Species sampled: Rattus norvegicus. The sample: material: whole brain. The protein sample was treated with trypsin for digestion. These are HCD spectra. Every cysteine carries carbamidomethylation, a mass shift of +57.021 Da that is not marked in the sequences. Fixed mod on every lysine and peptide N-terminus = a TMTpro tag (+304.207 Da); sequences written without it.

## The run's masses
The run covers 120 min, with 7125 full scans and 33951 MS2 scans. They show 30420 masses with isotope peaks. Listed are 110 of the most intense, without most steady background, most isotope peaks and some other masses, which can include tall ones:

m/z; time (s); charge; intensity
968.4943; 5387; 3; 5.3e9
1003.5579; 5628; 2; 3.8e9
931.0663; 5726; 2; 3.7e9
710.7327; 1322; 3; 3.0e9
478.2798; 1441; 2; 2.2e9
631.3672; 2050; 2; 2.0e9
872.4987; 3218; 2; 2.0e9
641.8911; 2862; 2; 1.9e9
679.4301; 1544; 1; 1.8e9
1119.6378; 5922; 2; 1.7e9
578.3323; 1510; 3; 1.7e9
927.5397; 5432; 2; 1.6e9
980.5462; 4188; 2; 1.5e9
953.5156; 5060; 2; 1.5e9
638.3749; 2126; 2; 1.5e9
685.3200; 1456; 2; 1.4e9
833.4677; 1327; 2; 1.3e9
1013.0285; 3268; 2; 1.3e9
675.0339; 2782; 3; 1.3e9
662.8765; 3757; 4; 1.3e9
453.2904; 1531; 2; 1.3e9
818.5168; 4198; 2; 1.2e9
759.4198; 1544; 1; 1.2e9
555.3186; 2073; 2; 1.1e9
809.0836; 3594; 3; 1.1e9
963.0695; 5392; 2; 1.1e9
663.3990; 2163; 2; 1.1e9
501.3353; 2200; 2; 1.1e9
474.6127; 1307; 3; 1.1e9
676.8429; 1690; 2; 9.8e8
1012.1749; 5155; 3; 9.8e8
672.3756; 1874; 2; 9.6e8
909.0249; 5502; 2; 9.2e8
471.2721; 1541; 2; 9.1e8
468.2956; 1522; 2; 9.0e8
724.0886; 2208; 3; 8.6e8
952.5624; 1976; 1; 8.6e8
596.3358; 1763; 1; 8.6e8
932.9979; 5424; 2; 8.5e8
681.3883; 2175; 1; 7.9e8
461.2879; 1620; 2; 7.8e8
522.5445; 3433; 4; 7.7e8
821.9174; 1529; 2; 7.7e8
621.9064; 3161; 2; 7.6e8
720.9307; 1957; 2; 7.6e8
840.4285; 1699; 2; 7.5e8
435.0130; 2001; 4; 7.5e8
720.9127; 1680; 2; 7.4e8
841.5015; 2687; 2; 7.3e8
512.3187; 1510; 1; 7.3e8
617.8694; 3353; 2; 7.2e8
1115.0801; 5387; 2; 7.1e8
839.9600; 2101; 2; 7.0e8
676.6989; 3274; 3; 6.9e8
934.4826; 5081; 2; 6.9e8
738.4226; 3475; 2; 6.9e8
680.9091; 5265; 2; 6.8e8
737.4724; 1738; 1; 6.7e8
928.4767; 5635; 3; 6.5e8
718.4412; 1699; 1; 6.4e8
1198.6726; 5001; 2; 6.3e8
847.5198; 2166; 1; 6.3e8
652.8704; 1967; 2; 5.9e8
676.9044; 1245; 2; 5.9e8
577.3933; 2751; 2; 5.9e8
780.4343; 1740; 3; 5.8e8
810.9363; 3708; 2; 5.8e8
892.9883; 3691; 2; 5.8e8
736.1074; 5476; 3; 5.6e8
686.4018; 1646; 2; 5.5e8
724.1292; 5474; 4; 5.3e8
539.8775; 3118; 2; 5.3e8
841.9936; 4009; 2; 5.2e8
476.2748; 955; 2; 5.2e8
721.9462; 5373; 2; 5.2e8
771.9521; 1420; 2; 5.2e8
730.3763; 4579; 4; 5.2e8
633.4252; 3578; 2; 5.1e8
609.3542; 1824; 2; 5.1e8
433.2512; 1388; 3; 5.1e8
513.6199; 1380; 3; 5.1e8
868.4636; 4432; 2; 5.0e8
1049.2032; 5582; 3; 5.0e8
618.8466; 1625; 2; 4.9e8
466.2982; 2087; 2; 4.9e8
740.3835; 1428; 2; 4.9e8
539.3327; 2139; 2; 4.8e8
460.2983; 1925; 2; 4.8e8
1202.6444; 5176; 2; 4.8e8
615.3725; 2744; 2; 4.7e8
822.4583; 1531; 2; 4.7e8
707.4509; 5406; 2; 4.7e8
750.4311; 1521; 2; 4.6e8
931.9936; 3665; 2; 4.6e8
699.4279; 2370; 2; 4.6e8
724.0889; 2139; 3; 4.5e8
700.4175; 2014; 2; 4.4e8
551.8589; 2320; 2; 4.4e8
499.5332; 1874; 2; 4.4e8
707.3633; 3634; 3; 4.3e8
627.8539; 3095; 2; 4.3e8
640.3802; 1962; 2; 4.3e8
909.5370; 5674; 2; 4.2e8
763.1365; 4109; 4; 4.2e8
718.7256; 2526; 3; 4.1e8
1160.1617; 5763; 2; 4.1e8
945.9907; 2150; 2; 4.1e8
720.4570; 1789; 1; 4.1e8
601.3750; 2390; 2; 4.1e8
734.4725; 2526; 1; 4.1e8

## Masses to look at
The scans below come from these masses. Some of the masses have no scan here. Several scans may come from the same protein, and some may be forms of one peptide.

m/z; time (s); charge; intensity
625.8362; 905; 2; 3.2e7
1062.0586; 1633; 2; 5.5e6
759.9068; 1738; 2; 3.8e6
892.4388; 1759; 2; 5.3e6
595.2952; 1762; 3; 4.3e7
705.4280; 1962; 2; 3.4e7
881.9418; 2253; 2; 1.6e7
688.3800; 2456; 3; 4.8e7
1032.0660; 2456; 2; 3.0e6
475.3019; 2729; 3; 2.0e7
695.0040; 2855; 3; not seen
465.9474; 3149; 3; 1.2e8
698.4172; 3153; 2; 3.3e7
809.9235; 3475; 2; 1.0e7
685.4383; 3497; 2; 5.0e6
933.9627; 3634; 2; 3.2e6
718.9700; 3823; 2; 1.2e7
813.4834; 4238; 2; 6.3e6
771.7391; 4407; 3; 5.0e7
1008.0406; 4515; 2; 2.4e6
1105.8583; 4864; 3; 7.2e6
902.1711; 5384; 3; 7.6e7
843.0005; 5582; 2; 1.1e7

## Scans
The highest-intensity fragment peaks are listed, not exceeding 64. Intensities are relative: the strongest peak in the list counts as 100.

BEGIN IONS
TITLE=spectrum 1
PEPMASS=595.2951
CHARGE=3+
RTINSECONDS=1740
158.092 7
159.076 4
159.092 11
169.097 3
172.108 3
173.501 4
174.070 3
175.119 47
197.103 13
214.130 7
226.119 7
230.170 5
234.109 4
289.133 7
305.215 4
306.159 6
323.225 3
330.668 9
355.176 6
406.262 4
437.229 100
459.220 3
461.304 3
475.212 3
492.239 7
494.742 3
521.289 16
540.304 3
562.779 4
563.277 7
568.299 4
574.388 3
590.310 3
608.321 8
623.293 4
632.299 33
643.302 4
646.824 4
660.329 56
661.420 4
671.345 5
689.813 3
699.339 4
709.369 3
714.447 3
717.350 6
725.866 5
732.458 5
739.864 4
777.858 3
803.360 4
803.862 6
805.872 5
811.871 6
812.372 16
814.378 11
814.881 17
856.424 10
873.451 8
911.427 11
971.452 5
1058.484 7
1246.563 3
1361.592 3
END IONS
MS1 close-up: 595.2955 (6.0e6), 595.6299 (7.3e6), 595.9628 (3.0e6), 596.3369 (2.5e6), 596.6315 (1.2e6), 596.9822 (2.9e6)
Fragment assignments: y1 +R 175.12, y2 +M 306.16, y3 +W 492.24, y4 +A 563.28, y5 +P 660.33, y5++ 330.67, y7 +GR 873.45, y7++ 437.23, y8++ +D 494.74, y11++ +STS 632.30, y12++ +D 689.81, b1 +T 406.26, b2 +D 521.29, b3 +S 608.32, b4 +T 709.37, b6 +SD 911.43, b8++ +GR 562.78, b10++ +PA 646.82, b11++ +W 739.86, y1-NH3 158.09, y2-NH3 289.13, y3-NH3 475.21, y5-NH3 643.30, y7-NH3 856.42, y8-NH3 971.45, y9-NH3 1058.48, y11-NH3 1246.56, y11-H2O++ 623.29, y12-NH3 1361.59, b3-H2O 590.31, internal-PA 169.10, internal-GR 214.13, internal-PAW 355.18, imm W 159.09, intact tag 305.22
Likeliest peptide: TDSTSDGRPAWMR (very high)

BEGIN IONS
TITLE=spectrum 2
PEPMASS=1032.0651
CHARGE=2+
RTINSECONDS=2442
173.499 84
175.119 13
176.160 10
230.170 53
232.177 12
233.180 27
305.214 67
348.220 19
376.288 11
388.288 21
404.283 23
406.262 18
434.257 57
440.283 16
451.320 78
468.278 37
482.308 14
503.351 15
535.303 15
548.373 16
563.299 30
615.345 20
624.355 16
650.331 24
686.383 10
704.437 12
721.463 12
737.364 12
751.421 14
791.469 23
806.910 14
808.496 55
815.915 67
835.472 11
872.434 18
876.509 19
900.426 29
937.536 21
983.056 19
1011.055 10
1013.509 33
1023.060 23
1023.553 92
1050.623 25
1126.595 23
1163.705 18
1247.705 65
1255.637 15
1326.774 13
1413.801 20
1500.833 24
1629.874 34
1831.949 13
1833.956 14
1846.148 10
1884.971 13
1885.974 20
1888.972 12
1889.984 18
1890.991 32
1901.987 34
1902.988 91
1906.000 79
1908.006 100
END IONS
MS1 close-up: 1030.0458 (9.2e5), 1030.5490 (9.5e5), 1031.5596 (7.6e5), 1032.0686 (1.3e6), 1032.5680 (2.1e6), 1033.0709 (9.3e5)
Fragment assignments: y1 +K 451.32, y3 +NR 721.46, y4 +S 808.50, y5 +E 937.54, y6 +L 1050.62, y7 +L 1163.71, y8 +Y 1326.77, y9 +S 1413.80, y10 +S 1500.83, y11 +E 1629.87, b1 +E 434.26, b2 +E 563.30, b3 +S 650.33, b4 +S 737.36, b5 +Y 900.43, b6 +L 1013.51, b7 +L 1126.60, b8 +E 1255.64, b11++ +SNR 806.91, y3-NH3 704.44, y4-NH3 791.47, a1 406.26, a2 535.30, a5 872.43, prec-H2O++ 1023.06, prec-NH3++ 1023.55, intact tag 305.21
Likeliest peptide: EESSYLLESNRK (very high)

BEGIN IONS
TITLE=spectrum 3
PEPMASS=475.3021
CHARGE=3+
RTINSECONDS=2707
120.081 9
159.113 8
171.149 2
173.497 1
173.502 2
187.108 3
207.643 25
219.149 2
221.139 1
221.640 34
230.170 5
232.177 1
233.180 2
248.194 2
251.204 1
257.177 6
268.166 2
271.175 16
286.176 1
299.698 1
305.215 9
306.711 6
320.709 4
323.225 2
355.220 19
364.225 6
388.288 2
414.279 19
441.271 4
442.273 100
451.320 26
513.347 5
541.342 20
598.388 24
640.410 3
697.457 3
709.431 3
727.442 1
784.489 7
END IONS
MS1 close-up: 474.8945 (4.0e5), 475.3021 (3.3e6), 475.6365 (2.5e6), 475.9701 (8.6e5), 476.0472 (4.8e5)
Fragment assignments: y1 +K 451.32, y2 +F 598.39, y2++ 299.70, y3 +V 697.46, y4 +S 784.49, b1 +H 442.27, b1++ 221.64, b2 +V 541.34, b2++ 271.18, b3 +V 640.41, b3++ 320.71, b4 +S 727.44, b4++ 364.23, b4-H2O 709.43, b4-H2O++ 355.22, a1 414.28, a2 513.35, internal-VS-CO 159.11, internal-VS 187.11, internal-VVS-H2O 268.17, internal-VVS 286.18, imm F 120.08, intact tag 305.22
Likeliest peptide: HVVSVFK (very high)

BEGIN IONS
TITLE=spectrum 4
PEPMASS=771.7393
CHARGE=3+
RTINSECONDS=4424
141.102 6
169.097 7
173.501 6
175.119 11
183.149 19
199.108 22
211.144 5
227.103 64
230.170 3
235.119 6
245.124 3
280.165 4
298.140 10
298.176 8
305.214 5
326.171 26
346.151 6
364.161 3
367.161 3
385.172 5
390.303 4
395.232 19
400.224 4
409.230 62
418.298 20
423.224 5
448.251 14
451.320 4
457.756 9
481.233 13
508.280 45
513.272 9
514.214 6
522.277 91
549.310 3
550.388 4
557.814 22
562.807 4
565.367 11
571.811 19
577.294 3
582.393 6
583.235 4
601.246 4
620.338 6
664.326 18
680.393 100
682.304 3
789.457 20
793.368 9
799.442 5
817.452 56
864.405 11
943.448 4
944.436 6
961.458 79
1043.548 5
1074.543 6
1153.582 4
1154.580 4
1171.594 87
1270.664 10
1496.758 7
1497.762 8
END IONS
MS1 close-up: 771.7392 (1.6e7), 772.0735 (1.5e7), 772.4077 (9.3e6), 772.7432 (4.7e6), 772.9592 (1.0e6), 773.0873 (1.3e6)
Fragment assignments: y1 +R 175.12, y4 +SVS 448.25, y5 +E 577.29, y6 +S 664.33, y7 +E 793.37, y8 +A 864.41, y9 +P 961.46, y9++ 481.23, y10 +I 1074.54, y11 +P 1171.59, y12 +V 1270.66, y14 +PE 1496.76, b1 +L 418.30, b2 +F 565.37, b3 +D 680.39, b4 +H 817.45, b4++ 409.23, b5++ +P 457.76, b6 +E 1043.55, b6++ 522.28, b7++ +V 571.81, b8++ +P 620.34, y2-NH3 245.12, y9-H2O 943.45, y9-NH3 944.44, y11-H2O 1153.58, b4-H2O 799.44, b4-H2O++ 400.22, b6-H2O++ 513.27, b7-H2O++ 562.81, a1 390.30, a4 789.46, internal-PA-CO 141.10, internal-PA 169.10, internal-PI-CO 183.15, internal-PE-CO 199.11, internal-PI 211.14, internal-PE 227.10, internal-HP 235.12, internal-PAE 298.14, internal-PEV 326.17, internal-HPE-H2O 346.15, internal-HPE 364.16, internal-PAES 385.17, internal-PEVP 423.22, internal-PIPAE 508.28, internal-PAESE 514.21, internal-PAESES 601.25, intact tag 305.21, y11-H2O 13C 1154.58, y14 13C 1497.76
Likeliest peptide: LFDHPEVPIPAESESVSR (very high)

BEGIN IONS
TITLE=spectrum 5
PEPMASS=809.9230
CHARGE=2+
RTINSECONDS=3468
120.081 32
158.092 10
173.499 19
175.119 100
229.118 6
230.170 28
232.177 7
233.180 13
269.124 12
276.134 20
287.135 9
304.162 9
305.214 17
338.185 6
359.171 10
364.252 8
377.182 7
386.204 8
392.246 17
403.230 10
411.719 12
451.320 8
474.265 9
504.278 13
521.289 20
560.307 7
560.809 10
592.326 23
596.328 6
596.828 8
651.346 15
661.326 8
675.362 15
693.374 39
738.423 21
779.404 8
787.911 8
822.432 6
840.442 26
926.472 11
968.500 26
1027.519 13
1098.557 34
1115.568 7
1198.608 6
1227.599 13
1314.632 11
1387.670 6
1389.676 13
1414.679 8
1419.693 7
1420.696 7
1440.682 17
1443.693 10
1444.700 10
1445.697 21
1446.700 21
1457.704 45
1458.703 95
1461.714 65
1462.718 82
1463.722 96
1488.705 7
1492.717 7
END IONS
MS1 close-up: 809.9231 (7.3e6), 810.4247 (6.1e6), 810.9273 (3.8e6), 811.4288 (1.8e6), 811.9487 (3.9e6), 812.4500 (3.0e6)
Fragment assignments: y1 +R 175.12, y2 +E 304.16, y3 +V 403.23, y4 +T 504.28, y5 +F 651.35, y6 +Q 779.40, y7 +F 926.47, y8 +T 1027.52, y9 +A 1098.56, y10 +E 1227.60, b1 +S 392.25, b2 +E 521.29, b3 +A 592.33, b4 +T 693.37, b5 +F 840.44, b6 +Q 968.50, b7 +F 1115.57, y1-NH3 158.09, y2-NH3 287.14, y3-NH3 386.20, b4-H2O 675.36, b5-H2O 822.43, b8-H2O 1198.61, a1 364.25, internal-TFQ-H2O 359.17, internal-TFQ 377.18, imm F 120.08, intact tag 305.21
Likeliest peptide: SEATFQFTVER (very high)

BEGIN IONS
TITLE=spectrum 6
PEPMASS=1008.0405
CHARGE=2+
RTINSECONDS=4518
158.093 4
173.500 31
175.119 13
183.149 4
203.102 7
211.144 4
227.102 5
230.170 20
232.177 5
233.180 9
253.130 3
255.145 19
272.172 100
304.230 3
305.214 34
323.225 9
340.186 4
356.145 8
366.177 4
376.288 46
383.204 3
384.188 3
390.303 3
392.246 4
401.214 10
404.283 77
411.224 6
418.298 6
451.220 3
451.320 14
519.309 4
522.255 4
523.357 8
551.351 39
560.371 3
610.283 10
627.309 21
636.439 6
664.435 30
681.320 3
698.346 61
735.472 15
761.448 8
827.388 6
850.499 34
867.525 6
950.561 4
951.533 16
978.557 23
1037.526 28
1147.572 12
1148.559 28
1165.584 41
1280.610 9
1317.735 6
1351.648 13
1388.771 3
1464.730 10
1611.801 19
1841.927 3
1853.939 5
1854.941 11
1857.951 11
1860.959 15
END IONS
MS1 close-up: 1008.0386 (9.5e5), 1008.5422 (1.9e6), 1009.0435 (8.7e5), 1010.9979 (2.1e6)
Fragment assignments: y1 +R 175.12, y2 +P 272.17, y3 +E 401.21, y5 +PE 627.31, y6 +A 698.35, y7 +E 827.39, y9 +PI 1037.53, y10 +Q 1165.58, y11 +D 1280.61, y12 +A 1351.65, y13 +L 1464.73, y14 +F 1611.80, b1 +V 404.28, b2 +F 551.35, b3 +L 664.44, b4 +A 735.47, b5 +D 850.50, b6 +Q 978.56, b9 +PIE 1317.74, b10 +A 1388.77, y1-NH3 158.09, y2-NH3 255.15, y3-H2O 383.20, y3-NH3 384.19, y5-NH3 610.28, y6-NH3 681.32, y10-H2O 1147.57, y10-NH3 1148.56, a1 376.29, a2 523.36, a3 636.44, a6 950.56, internal-PI-CO 183.15, internal-PI 211.14, internal-PE 227.10, internal-PIE 340.19, internal-PEE 356.15, internal-PIEA 411.22, intact tag 305.21
Likeliest peptide: VFLADQPIEAPEEPR (very high)

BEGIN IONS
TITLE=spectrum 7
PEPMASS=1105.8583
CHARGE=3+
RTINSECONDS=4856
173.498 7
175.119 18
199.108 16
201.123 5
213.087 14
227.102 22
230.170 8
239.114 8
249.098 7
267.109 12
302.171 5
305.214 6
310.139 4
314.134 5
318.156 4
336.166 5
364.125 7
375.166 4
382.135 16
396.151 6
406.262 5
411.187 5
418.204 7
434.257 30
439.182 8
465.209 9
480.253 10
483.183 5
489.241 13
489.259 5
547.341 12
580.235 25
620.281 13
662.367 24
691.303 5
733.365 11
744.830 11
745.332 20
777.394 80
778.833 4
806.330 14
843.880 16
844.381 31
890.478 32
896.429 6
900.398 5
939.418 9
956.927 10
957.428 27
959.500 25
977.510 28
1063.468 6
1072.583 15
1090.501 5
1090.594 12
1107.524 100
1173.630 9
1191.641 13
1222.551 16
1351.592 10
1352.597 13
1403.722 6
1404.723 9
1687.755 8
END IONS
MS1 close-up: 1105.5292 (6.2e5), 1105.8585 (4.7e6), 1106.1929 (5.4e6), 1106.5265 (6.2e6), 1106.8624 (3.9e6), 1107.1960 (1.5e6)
Fragment assignments: y1 +R 175.12, y3 +NE 418.20, y4 +A 489.24, y5 +M 620.28, y6 +L 733.37, y7 +Y 896.43, y9 +PN 1107.52, y10 +D 1222.55, y11 +E 1351.59, y12++ +H 744.83, y14++ +PT 843.88, y16++ +PE 956.93, b1 +E 434.26, b2 +L 547.34, b3 +D 662.37, b4 +D 777.39, b5 +I 890.48, b6 +S 977.51, b7 +L 1090.59, b8 +T 1191.64, b10 +PD 1403.72, y9-NH3 1090.50, b6-H2O 959.50, b7-H2O 1072.58, b8-H2O 1173.63, a1 406.26, internal-TP 199.11, internal-IS 201.12, internal-PD 213.09, internal-PE 227.10, internal-TH 239.11, internal-HE-H2O 249.10, internal-HE 267.11, internal-SLT 302.17, internal-PDP 310.14, internal-TPD 314.13, internal-PTH-H2O 318.16, internal-PTH 336.17, internal-HED-H2O 364.13, internal-PNY 375.17, internal-HED 382.14, internal-TPDP 411.19, internal-PDPE 439.18, internal-EPTH 465.21, internal-THED 483.18, internal-PTHED 580.24, internal-PEPTHE 691.30, intact tag 305.21, y14++ 13C 844.38, y11 13C 1352.60, b10 13C 1404.72
Likeliest peptide: ELDDISLTPDPEPTHEDPNYLMANER (very high)

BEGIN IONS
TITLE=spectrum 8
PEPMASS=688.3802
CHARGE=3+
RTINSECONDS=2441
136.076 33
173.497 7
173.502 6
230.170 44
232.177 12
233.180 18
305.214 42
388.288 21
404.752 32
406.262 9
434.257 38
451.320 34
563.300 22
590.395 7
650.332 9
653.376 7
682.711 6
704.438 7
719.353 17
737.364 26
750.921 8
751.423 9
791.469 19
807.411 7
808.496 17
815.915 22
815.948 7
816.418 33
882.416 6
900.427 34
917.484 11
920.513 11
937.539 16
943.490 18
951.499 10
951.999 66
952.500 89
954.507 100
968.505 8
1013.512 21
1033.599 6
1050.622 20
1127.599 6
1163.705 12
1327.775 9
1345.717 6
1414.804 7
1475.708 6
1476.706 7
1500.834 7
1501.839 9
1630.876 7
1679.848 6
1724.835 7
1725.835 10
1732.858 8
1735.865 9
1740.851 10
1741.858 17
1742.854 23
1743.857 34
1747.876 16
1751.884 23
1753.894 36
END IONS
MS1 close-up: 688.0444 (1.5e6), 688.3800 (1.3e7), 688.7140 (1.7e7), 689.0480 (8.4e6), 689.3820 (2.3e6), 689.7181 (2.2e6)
The same neutral mass as scan 2, in a different charge state and at about the same time. Shared peaks include scan 2's b5, b6, y1, y4, y5, y6, y7 and y10.
Fragment assignments: y1 +K 451.32, y4 +SNR 808.50, y4++ 404.75, y5 +E 937.54, y6 +L 1050.62, y7 +L 1163.71, y10 +SSY 1500.83, y10++ 750.92, b1 +E 434.26, b2 +E 563.30, b3 +S 650.33, b4 +S 737.36, b5 +Y 900.43, b6 +L 1013.51, y2-NH3 590.40, y3-NH3 704.44, y4-NH3 791.47, y5-NH3 920.51, y6-NH3 1033.60, b4-H2O 719.35, b5-H2O 882.42, a1 406.26, prec-NH3+++ 682.71, imm Y 136.08, intact tag 305.21, y10++ 13C 751.42, y10 13C 1501.84
Likeliest peptide: EESSYLLESNRK (very high)

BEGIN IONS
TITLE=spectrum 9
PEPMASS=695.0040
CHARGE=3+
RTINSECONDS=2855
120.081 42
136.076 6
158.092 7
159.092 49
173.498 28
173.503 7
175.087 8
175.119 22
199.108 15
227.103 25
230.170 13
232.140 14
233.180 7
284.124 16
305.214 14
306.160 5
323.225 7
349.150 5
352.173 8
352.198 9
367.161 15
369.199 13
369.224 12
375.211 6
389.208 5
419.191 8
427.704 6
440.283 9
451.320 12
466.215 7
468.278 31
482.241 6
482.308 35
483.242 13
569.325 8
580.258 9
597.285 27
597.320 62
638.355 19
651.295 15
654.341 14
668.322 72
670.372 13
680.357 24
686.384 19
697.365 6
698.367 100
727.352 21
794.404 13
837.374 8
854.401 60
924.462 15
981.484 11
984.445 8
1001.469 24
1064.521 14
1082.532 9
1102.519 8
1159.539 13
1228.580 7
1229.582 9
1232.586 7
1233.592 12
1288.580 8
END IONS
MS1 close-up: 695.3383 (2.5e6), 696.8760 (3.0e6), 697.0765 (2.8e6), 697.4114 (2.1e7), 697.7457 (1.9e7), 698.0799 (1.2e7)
Fragment assignments: y1 +R 175.12, y2 +G 232.14, y3 +H 369.20, y4 +N 483.24, y5 +N 597.29, y6 +A 668.32, y7 +W 854.40, y7++ 427.70, y8 +F 1001.47, y9 +T 1102.52, y10 +G 1159.54, y11 +E 1288.58, b1 +Y 468.28, b2 +E 597.32, b3 +T 698.37, b5 +PE 924.46, b6 +G 981.48, b7 +T 1082.53, y1-NH3 158.09, y3-NH3 352.17, y4-NH3 466.22, y5-NH3 580.26, y6-NH3 651.30, y7-NH3 837.37, y7-NH3++ 419.19, y8-NH3 984.45, b3-H2O 680.36, b7-H2O 1064.52, a1 440.28, a2 569.33, a3 670.37, internal-TP 199.11, internal-PE 227.10, internal-PEG 284.12, imm F 120.08, imm Y 136.08, imm W 159.09, intact tag 305.21
Likeliest peptide: YETPEGTFWANNHGR (very high)

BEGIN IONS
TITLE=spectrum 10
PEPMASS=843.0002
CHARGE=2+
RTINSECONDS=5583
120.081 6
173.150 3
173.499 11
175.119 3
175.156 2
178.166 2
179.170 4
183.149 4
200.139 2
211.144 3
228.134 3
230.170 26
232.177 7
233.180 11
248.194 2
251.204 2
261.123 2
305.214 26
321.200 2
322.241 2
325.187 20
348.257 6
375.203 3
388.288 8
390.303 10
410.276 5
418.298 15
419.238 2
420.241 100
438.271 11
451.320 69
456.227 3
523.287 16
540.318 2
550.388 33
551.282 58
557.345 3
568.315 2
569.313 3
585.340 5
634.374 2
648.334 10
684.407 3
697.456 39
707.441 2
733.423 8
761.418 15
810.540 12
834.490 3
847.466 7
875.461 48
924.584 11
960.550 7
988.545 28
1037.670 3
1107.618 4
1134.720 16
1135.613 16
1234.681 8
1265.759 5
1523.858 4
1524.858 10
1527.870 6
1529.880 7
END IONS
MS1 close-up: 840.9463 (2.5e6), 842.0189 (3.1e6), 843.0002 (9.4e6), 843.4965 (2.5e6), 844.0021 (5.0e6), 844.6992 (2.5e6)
Fragment assignments: y1 +K 451.32, y2 +V 550.39, y3 +F 697.46, y4 +I 810.54, y5 +N 924.58, y6 +L 1037.67, y7 +P 1134.72, y8 +M 1265.76, b1 +D 420.24, b2 +M 551.28, b3 +P 648.33, b4 +L 761.42, b5 +N 875.46, b6 +I 988.55, b7 +F 1135.61, b8 +V 1234.68, a2 523.29, a4 733.42, a5 847.47, a6 960.55, a7 1107.62, prec-NH3++ 834.49, internal-PL-CO 183.15, internal-LN-CO 200.14, internal-PL 211.14, internal-LN 228.13, internal-PLN 325.19, internal-NIF 375.20, internal-PLNI 438.27, internal-MPLN 456.23, internal-PLNIF 585.34, internal-PLNIFV 684.41, imm F 120.08, intact tag 305.21
Likeliest peptide: DMPLNIFVK (very high)

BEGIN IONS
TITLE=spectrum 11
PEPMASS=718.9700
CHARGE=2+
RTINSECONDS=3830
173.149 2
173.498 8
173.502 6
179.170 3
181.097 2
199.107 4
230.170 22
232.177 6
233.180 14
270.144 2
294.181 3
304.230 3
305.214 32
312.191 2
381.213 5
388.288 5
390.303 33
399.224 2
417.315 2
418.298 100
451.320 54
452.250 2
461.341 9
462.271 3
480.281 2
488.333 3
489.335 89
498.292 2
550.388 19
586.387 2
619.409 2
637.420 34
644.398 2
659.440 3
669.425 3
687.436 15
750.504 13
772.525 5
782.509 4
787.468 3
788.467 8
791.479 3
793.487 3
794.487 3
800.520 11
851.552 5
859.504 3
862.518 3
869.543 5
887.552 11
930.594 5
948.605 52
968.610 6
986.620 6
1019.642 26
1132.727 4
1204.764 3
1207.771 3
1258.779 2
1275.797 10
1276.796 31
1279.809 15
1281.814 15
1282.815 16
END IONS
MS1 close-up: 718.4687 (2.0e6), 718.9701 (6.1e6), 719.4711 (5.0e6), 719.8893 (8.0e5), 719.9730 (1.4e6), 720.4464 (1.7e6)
Fragment assignments: y1 +K 451.32, y2 +V 550.39, y3 +S 637.42, y4 +L 750.50, y5 +T 851.55, y6 +P 948.61, y7 +A 1019.64, b1 +L 418.30, b2 +A 489.34, b3 +P 586.39, b4 +T 687.44, b5 +L 800.52, b6 +S 887.55, b7 +V 986.62, y3-H2O 619.41, y6-H2O 930.59, b4-H2O 669.43, b5-H2O 782.51, b6-H2O 869.54, b7-H2O 968.61, a1 390.30, a2 461.34, a4 659.44, a5 772.53, internal-PT-H2O 181.10, internal-PT 199.11, internal-APT 270.14, internal-PTL-H2O 294.18, internal-PTL 312.19, internal-PTLS 399.22, internal-PTLSV 498.29, intact tag 305.21
Likeliest peptide: LAPTLSVK (very high)

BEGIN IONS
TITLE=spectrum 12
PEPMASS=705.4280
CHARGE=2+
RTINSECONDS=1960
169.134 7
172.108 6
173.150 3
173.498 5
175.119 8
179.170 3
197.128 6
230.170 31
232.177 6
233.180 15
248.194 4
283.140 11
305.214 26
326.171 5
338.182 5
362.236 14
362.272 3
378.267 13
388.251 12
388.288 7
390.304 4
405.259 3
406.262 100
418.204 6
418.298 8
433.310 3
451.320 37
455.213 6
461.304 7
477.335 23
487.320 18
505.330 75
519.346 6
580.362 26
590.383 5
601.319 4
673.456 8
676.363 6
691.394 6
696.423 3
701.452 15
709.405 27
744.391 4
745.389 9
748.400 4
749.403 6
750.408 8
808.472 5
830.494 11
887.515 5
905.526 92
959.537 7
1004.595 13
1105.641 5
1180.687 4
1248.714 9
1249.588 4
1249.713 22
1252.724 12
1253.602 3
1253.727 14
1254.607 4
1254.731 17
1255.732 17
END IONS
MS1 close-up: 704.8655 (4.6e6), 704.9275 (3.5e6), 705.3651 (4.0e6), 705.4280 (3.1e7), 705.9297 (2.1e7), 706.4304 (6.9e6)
Fragment assignments: y1 +K 451.32, y2 +E 580.36, y3 +E 709.41, y4 +V 808.47, y5 +P 905.53, y6 +V 1004.60, b1 +T 406.26, b2 +V 505.33, b4 +PV 701.45, b5 +E 830.49, b6 +E 959.54, y1-H2O 433.31, y3-H2O 691.39, y5-H2O 887.52, b2-H2O 487.32, a1 378.27, a2 477.34, a4 673.46, prec-H2O++ 696.42, internal-VP-CO 169.13, internal-VP 197.13, internal-PVE 326.17, internal-PVEE 455.21, intact tag 305.21
Likeliest peptide: TVPVEEK (very high)

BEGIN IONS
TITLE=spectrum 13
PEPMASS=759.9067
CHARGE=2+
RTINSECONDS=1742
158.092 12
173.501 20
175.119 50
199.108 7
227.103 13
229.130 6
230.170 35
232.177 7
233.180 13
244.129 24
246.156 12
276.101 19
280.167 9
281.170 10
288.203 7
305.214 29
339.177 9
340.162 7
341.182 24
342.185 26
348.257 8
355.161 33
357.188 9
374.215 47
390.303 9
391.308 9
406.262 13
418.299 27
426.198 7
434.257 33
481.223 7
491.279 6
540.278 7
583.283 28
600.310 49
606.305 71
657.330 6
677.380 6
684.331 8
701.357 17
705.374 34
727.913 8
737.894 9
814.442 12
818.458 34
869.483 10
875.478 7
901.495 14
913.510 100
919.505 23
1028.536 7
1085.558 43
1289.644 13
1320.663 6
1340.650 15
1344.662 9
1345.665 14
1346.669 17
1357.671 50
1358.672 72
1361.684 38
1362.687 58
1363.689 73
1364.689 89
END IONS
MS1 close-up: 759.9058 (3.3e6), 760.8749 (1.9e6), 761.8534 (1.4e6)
Fragment assignments: y1 +R 175.12, y2 +A 246.16, y3 +Q 374.22, y5 +PE 600.31, y6 +T 701.36, y7 +L 814.44, y8 +V 913.51, y9 +D 1028.54, y10 +G 1085.56, b1 +E 434.26, b2 +G 491.28, b3 +D 606.31, b4 +V 705.37, b5 +L 818.46, b6 +T 919.51, y1-NH3 158.09, y2-NH3 229.13, y3-NH3 357.19, y5-NH3 583.28, y6-NH3 684.33, b6-H2O 901.50, a1 406.26, a4 677.38, internal-TP 199.11, internal-PE 227.10, internal-PEQ 355.16, internal-PEQA 426.20, intact tag 305.21
Likeliest peptide: EGDVLTPEQAR (very high)

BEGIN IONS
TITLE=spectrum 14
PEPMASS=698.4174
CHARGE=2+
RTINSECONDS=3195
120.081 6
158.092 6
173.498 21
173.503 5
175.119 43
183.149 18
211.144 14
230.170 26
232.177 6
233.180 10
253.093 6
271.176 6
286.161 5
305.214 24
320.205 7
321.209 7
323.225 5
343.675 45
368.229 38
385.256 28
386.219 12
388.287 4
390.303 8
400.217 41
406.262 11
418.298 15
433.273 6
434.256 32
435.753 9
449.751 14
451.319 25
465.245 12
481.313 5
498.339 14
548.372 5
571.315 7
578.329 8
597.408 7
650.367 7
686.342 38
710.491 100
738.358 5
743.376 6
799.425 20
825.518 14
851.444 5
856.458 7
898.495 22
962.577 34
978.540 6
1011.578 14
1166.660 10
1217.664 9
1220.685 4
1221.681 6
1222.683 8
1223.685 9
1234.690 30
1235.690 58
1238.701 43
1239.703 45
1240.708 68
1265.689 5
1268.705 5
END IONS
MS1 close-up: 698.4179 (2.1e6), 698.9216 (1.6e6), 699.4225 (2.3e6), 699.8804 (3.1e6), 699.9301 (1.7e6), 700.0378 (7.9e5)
Fragment assignments: y1 +R 175.12, y3 +PI 385.26, y4 +L 498.34, y5 +V 597.41, y6 +L 710.49, y7 +D 825.52, y8 +H 962.58, b1 +E 434.26, b2 +H 571.32, b3 +D 686.34, b4 +L 799.43, b4++ 400.22, b5 +V 898.50, b5++ 449.75, b6 +L 1011.58, y1-NH3 158.09, y2-NH3 271.18, y3-NH3 368.23, y4-NH3 481.31, a1 406.26, internal-LP-CO 183.15, internal-LP 211.14, internal-HD 253.09, internal-HDLV 465.25, intact tag 305.21
Likeliest peptide: EHDLVLPIR (very high)

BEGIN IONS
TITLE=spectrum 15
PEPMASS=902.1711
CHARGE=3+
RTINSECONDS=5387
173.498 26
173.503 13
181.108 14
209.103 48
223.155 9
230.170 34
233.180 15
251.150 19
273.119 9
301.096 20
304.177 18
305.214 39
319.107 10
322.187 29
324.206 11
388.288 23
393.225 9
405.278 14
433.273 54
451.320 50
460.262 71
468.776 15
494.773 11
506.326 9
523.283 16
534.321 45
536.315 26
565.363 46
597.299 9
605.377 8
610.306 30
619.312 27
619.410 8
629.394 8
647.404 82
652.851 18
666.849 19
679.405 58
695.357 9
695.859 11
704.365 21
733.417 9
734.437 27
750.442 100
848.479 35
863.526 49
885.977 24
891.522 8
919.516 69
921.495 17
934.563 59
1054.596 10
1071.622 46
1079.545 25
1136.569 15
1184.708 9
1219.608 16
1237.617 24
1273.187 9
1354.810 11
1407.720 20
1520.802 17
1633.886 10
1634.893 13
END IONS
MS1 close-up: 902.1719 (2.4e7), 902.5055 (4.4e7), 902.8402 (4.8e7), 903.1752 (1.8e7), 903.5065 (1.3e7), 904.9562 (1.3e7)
Fragment assignments: y1 +K 451.32, y2 +N 565.36, y3 +N 679.41, y4 +A 750.44, y5 +I 863.53, y6 +A 934.56, y7 +H 1071.62, y7++ 536.32, y8 +I 1184.71, y10 +GL 1354.81, b1 +Q 433.27, b2 +T 534.32, b3 +I 647.40, b4 +S 734.44, b5 +N 848.48, b6 +A 919.52, b7 +C 1079.55, b8 +G 1136.57, b9 +T 1237.62, b11 +IG 1407.72, b12 +L 1520.80, b13 +I 1633.89, b14++ +H 885.98, b15++ +A 921.50, y4-NH3 733.42, y7-NH3 1054.60, b3-H2O 629.39, b9-H2O 1219.61, a1 405.28, a2 506.33, a3 619.41, a6 891.52, internal-HA-CO 181.11, internal-HA 209.10, internal-IH-CO 223.16, internal-IH 251.15, internal-SNA 273.12, internal-CGT-H2O 301.10, internal-CGT 319.11, internal-IHA 322.19, internal-HAIA 393.23, intact tag 305.21, b13 13C 1634.89
Likeliest peptide: QTISNACGTIGLIHAIANNK (very high)

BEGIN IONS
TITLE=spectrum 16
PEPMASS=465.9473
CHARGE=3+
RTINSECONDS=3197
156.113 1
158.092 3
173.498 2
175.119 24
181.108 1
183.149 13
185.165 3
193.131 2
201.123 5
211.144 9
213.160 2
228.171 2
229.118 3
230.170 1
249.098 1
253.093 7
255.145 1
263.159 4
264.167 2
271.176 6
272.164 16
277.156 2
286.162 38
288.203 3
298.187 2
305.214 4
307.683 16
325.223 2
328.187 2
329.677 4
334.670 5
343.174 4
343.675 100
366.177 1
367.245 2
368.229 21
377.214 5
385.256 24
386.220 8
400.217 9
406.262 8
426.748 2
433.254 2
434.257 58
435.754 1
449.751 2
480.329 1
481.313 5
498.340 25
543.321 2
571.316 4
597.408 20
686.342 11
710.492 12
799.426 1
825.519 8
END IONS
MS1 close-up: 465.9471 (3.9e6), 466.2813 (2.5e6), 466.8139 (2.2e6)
The same neutral mass as scan 14, at another charge and at about the same time. The peaks in common include that scan's b4++, b5++, y1, y3, y4, y5, y6 and y7.
Fragment assignments: y1 +R 175.12, y2 +I 288.20, y3 +P 385.26, y3++ 193.13, y4 +L 498.34, y5 +V 597.41, y6 +L 710.49, y7 +D 825.52, b1 +E 434.26, b2 +H 571.32, b2++ 286.16, b3 +D 686.34, b3++ 343.68, b4 +L 799.43, b4++ 400.22, b5++ +V 449.75, y1-NH3 158.09, y2-NH3 271.18, y3-H2O 367.25, y3-NH3 368.23, y4-H2O 480.33, y4-NH3 481.31, b2-H2O++ 277.16, b3-H2O++ 334.67, a1 406.26, a2 543.32, internal-LP-CO 183.15, internal-LV-CO 185.17, internal-DL-CO 201.12, internal-LP 211.14, internal-LV 213.16, internal-DL 229.12, internal-HD 253.09, internal-DLV 328.19, internal-HDL 366.18, intact tag 305.21
Likeliest peptide: EHDLVLPIR (very high)

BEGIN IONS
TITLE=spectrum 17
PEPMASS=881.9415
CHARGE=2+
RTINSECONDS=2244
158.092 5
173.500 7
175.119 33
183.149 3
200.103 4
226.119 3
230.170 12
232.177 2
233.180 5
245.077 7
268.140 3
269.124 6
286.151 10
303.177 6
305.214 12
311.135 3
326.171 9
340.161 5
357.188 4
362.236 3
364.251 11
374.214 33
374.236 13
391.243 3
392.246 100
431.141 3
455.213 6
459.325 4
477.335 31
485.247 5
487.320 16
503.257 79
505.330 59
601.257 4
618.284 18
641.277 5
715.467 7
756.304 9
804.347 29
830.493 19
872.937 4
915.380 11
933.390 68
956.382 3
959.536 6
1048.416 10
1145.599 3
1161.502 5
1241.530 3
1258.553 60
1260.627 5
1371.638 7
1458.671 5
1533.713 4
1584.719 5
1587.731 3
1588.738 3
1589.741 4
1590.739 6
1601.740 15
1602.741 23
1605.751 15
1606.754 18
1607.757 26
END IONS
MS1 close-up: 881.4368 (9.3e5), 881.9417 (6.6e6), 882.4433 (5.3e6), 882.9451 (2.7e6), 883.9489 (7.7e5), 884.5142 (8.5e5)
Fragment assignments: y1 +R 175.12, y2 +Q 303.18, y3 +A 374.21, y4 +E 503.26, y5 +D 618.28, y7 +GE 804.35, y8 +E 933.39, y9 +D 1048.42, y10 +L 1161.50, y11 +P 1258.55, y12 +I 1371.64, b1 +S 392.25, b2 +I 505.33, b4 +PL 715.47, b5 +D 830.49, b6 +E 959.54, b8 +GE 1145.60, b9 +D 1260.63, y1-NH3 158.09, y2-NH3 286.15, y3-NH3 357.19, y4-H2O 485.25, y5-NH3 601.26, y8-H2O 915.38, y11-NH3 1241.53, b2-H2O 487.32, a1 364.25, a2 477.34, prec-H2O++ 872.94, internal-AQ 200.10, internal-DE 245.08, internal-PLD 326.17, internal-DEGE 431.14, internal-PLDE 455.21, internal-PLDEGE 641.28, intact tag 305.21
Likeliest peptide: SIPLDEGEDEAQR (very high)

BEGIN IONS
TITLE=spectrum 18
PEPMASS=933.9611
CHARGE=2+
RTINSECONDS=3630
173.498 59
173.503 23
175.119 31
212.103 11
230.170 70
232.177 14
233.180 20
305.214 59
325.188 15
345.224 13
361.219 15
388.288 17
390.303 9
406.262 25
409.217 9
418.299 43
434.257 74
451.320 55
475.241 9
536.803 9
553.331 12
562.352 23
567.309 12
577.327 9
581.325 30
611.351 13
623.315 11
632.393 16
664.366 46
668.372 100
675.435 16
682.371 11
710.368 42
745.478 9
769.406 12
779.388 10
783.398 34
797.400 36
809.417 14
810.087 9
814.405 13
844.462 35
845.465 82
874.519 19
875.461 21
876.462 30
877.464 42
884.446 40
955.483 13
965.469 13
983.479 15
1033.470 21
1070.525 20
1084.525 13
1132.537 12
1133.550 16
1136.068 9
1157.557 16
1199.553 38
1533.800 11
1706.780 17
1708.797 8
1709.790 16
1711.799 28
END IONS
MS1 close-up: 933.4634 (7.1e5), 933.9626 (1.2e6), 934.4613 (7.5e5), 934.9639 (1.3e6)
Fragment assignments: y1 +K 451.32, y2 +C 611.35, y3 +G 668.37, y4 +D 783.40, y5 +T 884.45, y6 +W 1070.53, y7 +S 1157.56, b1 +E 434.26, b2 +F 581.33, b3 +E 710.37, b4 +S 797.40, b5 +W 983.48, b6 +T 1084.53, b7 +D 1199.55, b4-H2O 779.39, b5-H2O 965.47, a1 406.26, a2 553.33, a3 682.37, a4 769.41, a5 955.48, intact tag 305.21
Likeliest peptide: EFESWTDGCK (very high)

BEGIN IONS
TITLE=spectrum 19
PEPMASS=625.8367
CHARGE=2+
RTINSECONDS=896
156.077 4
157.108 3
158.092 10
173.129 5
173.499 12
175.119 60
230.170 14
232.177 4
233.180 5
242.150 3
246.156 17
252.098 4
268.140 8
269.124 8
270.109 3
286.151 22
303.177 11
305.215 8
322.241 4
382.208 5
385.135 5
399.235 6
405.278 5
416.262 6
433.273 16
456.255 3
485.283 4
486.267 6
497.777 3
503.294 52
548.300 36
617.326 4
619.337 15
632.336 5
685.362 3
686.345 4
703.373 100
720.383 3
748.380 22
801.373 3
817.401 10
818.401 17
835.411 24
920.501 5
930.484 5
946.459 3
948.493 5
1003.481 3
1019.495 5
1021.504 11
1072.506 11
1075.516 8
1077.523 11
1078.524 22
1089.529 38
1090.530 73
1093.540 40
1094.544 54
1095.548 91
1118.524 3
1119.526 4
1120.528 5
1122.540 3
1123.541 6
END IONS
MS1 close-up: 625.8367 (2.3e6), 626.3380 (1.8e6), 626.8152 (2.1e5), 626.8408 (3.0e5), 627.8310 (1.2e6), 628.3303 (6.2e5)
Fragment assignments: y1 +R 175.12, y2 +Q 303.18, y3 +L 416.26, y4 +S 503.29, y5 +E 632.34, y6 +A 703.37, y7 +D 818.40, b1 +Q 433.27, b2 +D 548.30, b3 +A 619.34, b4 +E 748.38, b5 +S 835.41, b6 +L 948.49, y1-H2O 157.11, y1-NH3 158.09, y2-NH3 286.15, y3-NH3 399.24, y4-H2O 485.28, y4-NH3 486.27, y6-H2O 685.36, y6-NH3 686.35, y7-NH3 801.37, b5-H2O 817.40, b6-H2O 930.48, a1 405.28, a4 720.38, a6 920.50, prec-NH3++ 617.33, internal-LQ 242.15, intact tag 305.22
Likeliest peptide: QDAESLQR (very high)

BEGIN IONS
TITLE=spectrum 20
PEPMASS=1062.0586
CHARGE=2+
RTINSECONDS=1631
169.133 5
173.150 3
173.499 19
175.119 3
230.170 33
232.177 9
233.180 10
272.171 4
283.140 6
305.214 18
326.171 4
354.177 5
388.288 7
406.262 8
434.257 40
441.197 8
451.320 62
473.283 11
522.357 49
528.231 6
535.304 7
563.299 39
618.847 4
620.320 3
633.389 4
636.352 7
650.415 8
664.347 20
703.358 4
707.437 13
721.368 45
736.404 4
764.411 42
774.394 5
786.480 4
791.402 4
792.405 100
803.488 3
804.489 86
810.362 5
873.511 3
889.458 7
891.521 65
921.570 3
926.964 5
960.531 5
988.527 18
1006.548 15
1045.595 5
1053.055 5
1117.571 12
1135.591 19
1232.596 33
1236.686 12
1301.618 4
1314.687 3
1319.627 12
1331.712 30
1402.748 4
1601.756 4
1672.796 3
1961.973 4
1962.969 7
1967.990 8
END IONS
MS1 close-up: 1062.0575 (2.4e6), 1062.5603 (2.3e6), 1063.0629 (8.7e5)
Fragment assignments: y1 +K 451.32, y2 +A 522.36, y3 +Q 650.42, y4 +G 707.44, y5 +P 804.49, y6 +S 891.52, y7 +D 1006.55, y8 +E 1135.59, y10 +PV 1331.71, y11 +A 1402.75, b1 +E 434.26, b2 +E 563.30, b3 +T 664.35, b4 +G 721.37, b5 +A 792.41, b6 +P 889.46, b7 +V 988.53, b8 +E 1117.57, b9 +D 1232.60, b10 +S 1319.63, b13 +PGQ 1601.76, b14 +A 1672.80, y3-NH3 633.39, y6-H2O 873.51, y10-NH3 1314.69, b4-H2O 703.36, b5-H2O 774.39, b10-H2O 1301.62, a1 406.26, a2 535.30, a3 636.35, a5 764.41, a7 960.53, prec-H2O++ 1053.06, internal-PGQ 283.14, internal-PVE 326.17, internal-PGQA 354.18, internal-PVED 441.20, internal-PVEDS 528.23, intact tag 305.21
Likeliest peptide: EETGAPVEDSPGQAK (very high)

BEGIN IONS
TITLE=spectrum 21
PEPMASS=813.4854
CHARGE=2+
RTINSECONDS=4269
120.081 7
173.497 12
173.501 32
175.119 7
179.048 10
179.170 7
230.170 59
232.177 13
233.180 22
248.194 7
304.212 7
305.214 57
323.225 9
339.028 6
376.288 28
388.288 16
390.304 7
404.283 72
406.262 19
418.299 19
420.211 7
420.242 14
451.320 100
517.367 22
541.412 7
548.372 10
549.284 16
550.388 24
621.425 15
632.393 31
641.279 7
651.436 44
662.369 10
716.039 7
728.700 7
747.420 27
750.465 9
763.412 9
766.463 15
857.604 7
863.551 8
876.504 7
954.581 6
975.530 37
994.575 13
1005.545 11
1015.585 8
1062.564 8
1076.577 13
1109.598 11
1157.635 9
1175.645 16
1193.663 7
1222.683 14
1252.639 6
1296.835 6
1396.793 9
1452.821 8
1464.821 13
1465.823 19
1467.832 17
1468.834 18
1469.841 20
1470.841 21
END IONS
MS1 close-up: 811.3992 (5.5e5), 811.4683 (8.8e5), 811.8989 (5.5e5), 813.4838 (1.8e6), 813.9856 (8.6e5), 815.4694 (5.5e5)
Fragment assignments: y1 +K 451.32, y2 +V 550.39, y3 +T 651.44, y4 +D 766.46, y6 +DL 994.58, y7 +D 1109.60, y8 +I 1222.68, b1 +V 404.28, b2 +I 517.37, b3 +D 632.39, b4 +D 747.42, b6 +LD 975.53, b7 +T 1076.58, b8 +V 1175.65, b8-H2O 1157.64, a1 376.29, intact tag 305.21
Likeliest peptide: VIDDLDTVK (very high)

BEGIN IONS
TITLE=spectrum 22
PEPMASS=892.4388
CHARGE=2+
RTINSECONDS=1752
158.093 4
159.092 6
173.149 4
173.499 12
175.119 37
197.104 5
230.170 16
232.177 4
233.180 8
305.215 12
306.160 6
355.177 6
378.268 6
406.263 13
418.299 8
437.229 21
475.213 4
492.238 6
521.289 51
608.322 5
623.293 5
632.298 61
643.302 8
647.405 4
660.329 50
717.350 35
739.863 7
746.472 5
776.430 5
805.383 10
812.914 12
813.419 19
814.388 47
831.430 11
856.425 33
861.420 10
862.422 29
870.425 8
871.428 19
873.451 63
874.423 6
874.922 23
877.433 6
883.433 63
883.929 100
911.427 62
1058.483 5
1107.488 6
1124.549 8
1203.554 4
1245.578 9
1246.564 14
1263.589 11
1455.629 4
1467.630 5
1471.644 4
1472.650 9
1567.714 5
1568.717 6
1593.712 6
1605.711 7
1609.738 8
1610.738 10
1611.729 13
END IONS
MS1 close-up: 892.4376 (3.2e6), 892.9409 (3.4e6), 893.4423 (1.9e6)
The same neutral mass as scan 1, in a different charge state and at about the same time. The peaks in common include that scan's b11++, y1, y2, y3, y5, y7, y7++ and y11++.
Fragment assignments: y1 +R 175.12, y2 +M 306.16, y3 +W 492.24, y5 +PA 660.33, y7 +GR 873.45, y7++ 437.23, y11 1263.59, y11++ 632.30, b1 +T 406.26, b2 +D 521.29, b3 +S 608.32, b6 +TSD 911.43, b8 +GR 1124.55, b11++ +PAW 739.86, b12++ +M 805.38, y1-NH3 158.09, y3-NH3 475.21, y5-NH3 643.30, y7-NH3 856.43, y9-NH3 1058.48, y11-H2O 1245.58, y11-NH3 1246.56, y11-H2O++ 623.29, a1 378.27, prec-H2O++ 883.43, prec-NH3++ 883.93, internal-PAW 355.18, imm W 159.09, intact tag 305.22
Likeliest peptide: TDSTSDGRPAWMR (very high)

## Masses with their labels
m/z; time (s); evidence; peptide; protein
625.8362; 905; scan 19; QDAESLQR; Fdps
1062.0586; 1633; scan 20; EETGAPVEDSPGQAK; Chgb
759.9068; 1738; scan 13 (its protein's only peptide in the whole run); EGDVLTPEQAR; Mrto4 (rests on one peptide)
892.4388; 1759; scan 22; TDSTSDGRPAWMR; a variant or close relative of Dync1h1
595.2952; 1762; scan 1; TDSTSDGRPAWMR; a variant or close relative of Dync1h1
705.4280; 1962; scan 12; TVPVEEK; Ndufv3
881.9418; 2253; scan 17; SIPLDEGEDEAQR; a variant or close relative of Dync1h1
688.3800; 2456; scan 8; EESSYLLESNRK; Rufy3
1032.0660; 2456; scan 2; EESSYLLESNRK; Rufy3
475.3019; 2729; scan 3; HVVSVFK; Fry
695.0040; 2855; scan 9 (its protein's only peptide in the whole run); YETPEGTFWANNHGR; Ppp1r3f (rests on one peptide)
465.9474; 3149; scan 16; EHDLVLPIR; Fasn
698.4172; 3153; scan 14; EHDLVLPIR; Fasn
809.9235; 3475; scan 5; SEATFQFTVER; Usp7
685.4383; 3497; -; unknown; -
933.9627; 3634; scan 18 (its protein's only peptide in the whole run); EFESWTDGCK; Nell2 (rests on one peptide)
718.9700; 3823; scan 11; LAPTLSVK; Taldo1
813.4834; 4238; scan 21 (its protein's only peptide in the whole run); VIDDLDTVK; Mib2 (rests on one peptide)
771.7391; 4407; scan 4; LFDHPEVPIPAESESVSR; Fasn
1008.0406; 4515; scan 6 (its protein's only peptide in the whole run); VFLADQPIEAPEEPR; Utrn (rests on one peptide)
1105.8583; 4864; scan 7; ELDDISLTPDPEPTHEDPNYLMANER; Rufy3
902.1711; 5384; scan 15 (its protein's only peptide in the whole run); QTISNACGTIGLIHAIANNK; Uchl3 (rests on one peptide)
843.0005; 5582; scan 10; DMPLNIFVK; Fry

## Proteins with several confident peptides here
- Scans 1, 17 and 22: 2 peptides of Cytoplasmic dynein 1 heavy chain 1 (Dync1h1, P38650) or of its close relatives.
- Scans 2, 7 and 8: 2 peptides of Protein RUFY3 (Rufy3, Q5FVJ0). These scans cover residues 44-69 and 318-329 of its 469 residues.
- Scans 3 and 10: 2 peptides of FRY microtubule binding protein (Fry, A0A096MKB4). These scans cover residues 494-502 and 1876-1882 of its 3056 residues.
- Scans 4, 14 and 16: 2 peptides of Fatty acid synthase (Fasn, P12785). These scans cover residues 968-985 and 2164-2172 of its 2505 residues.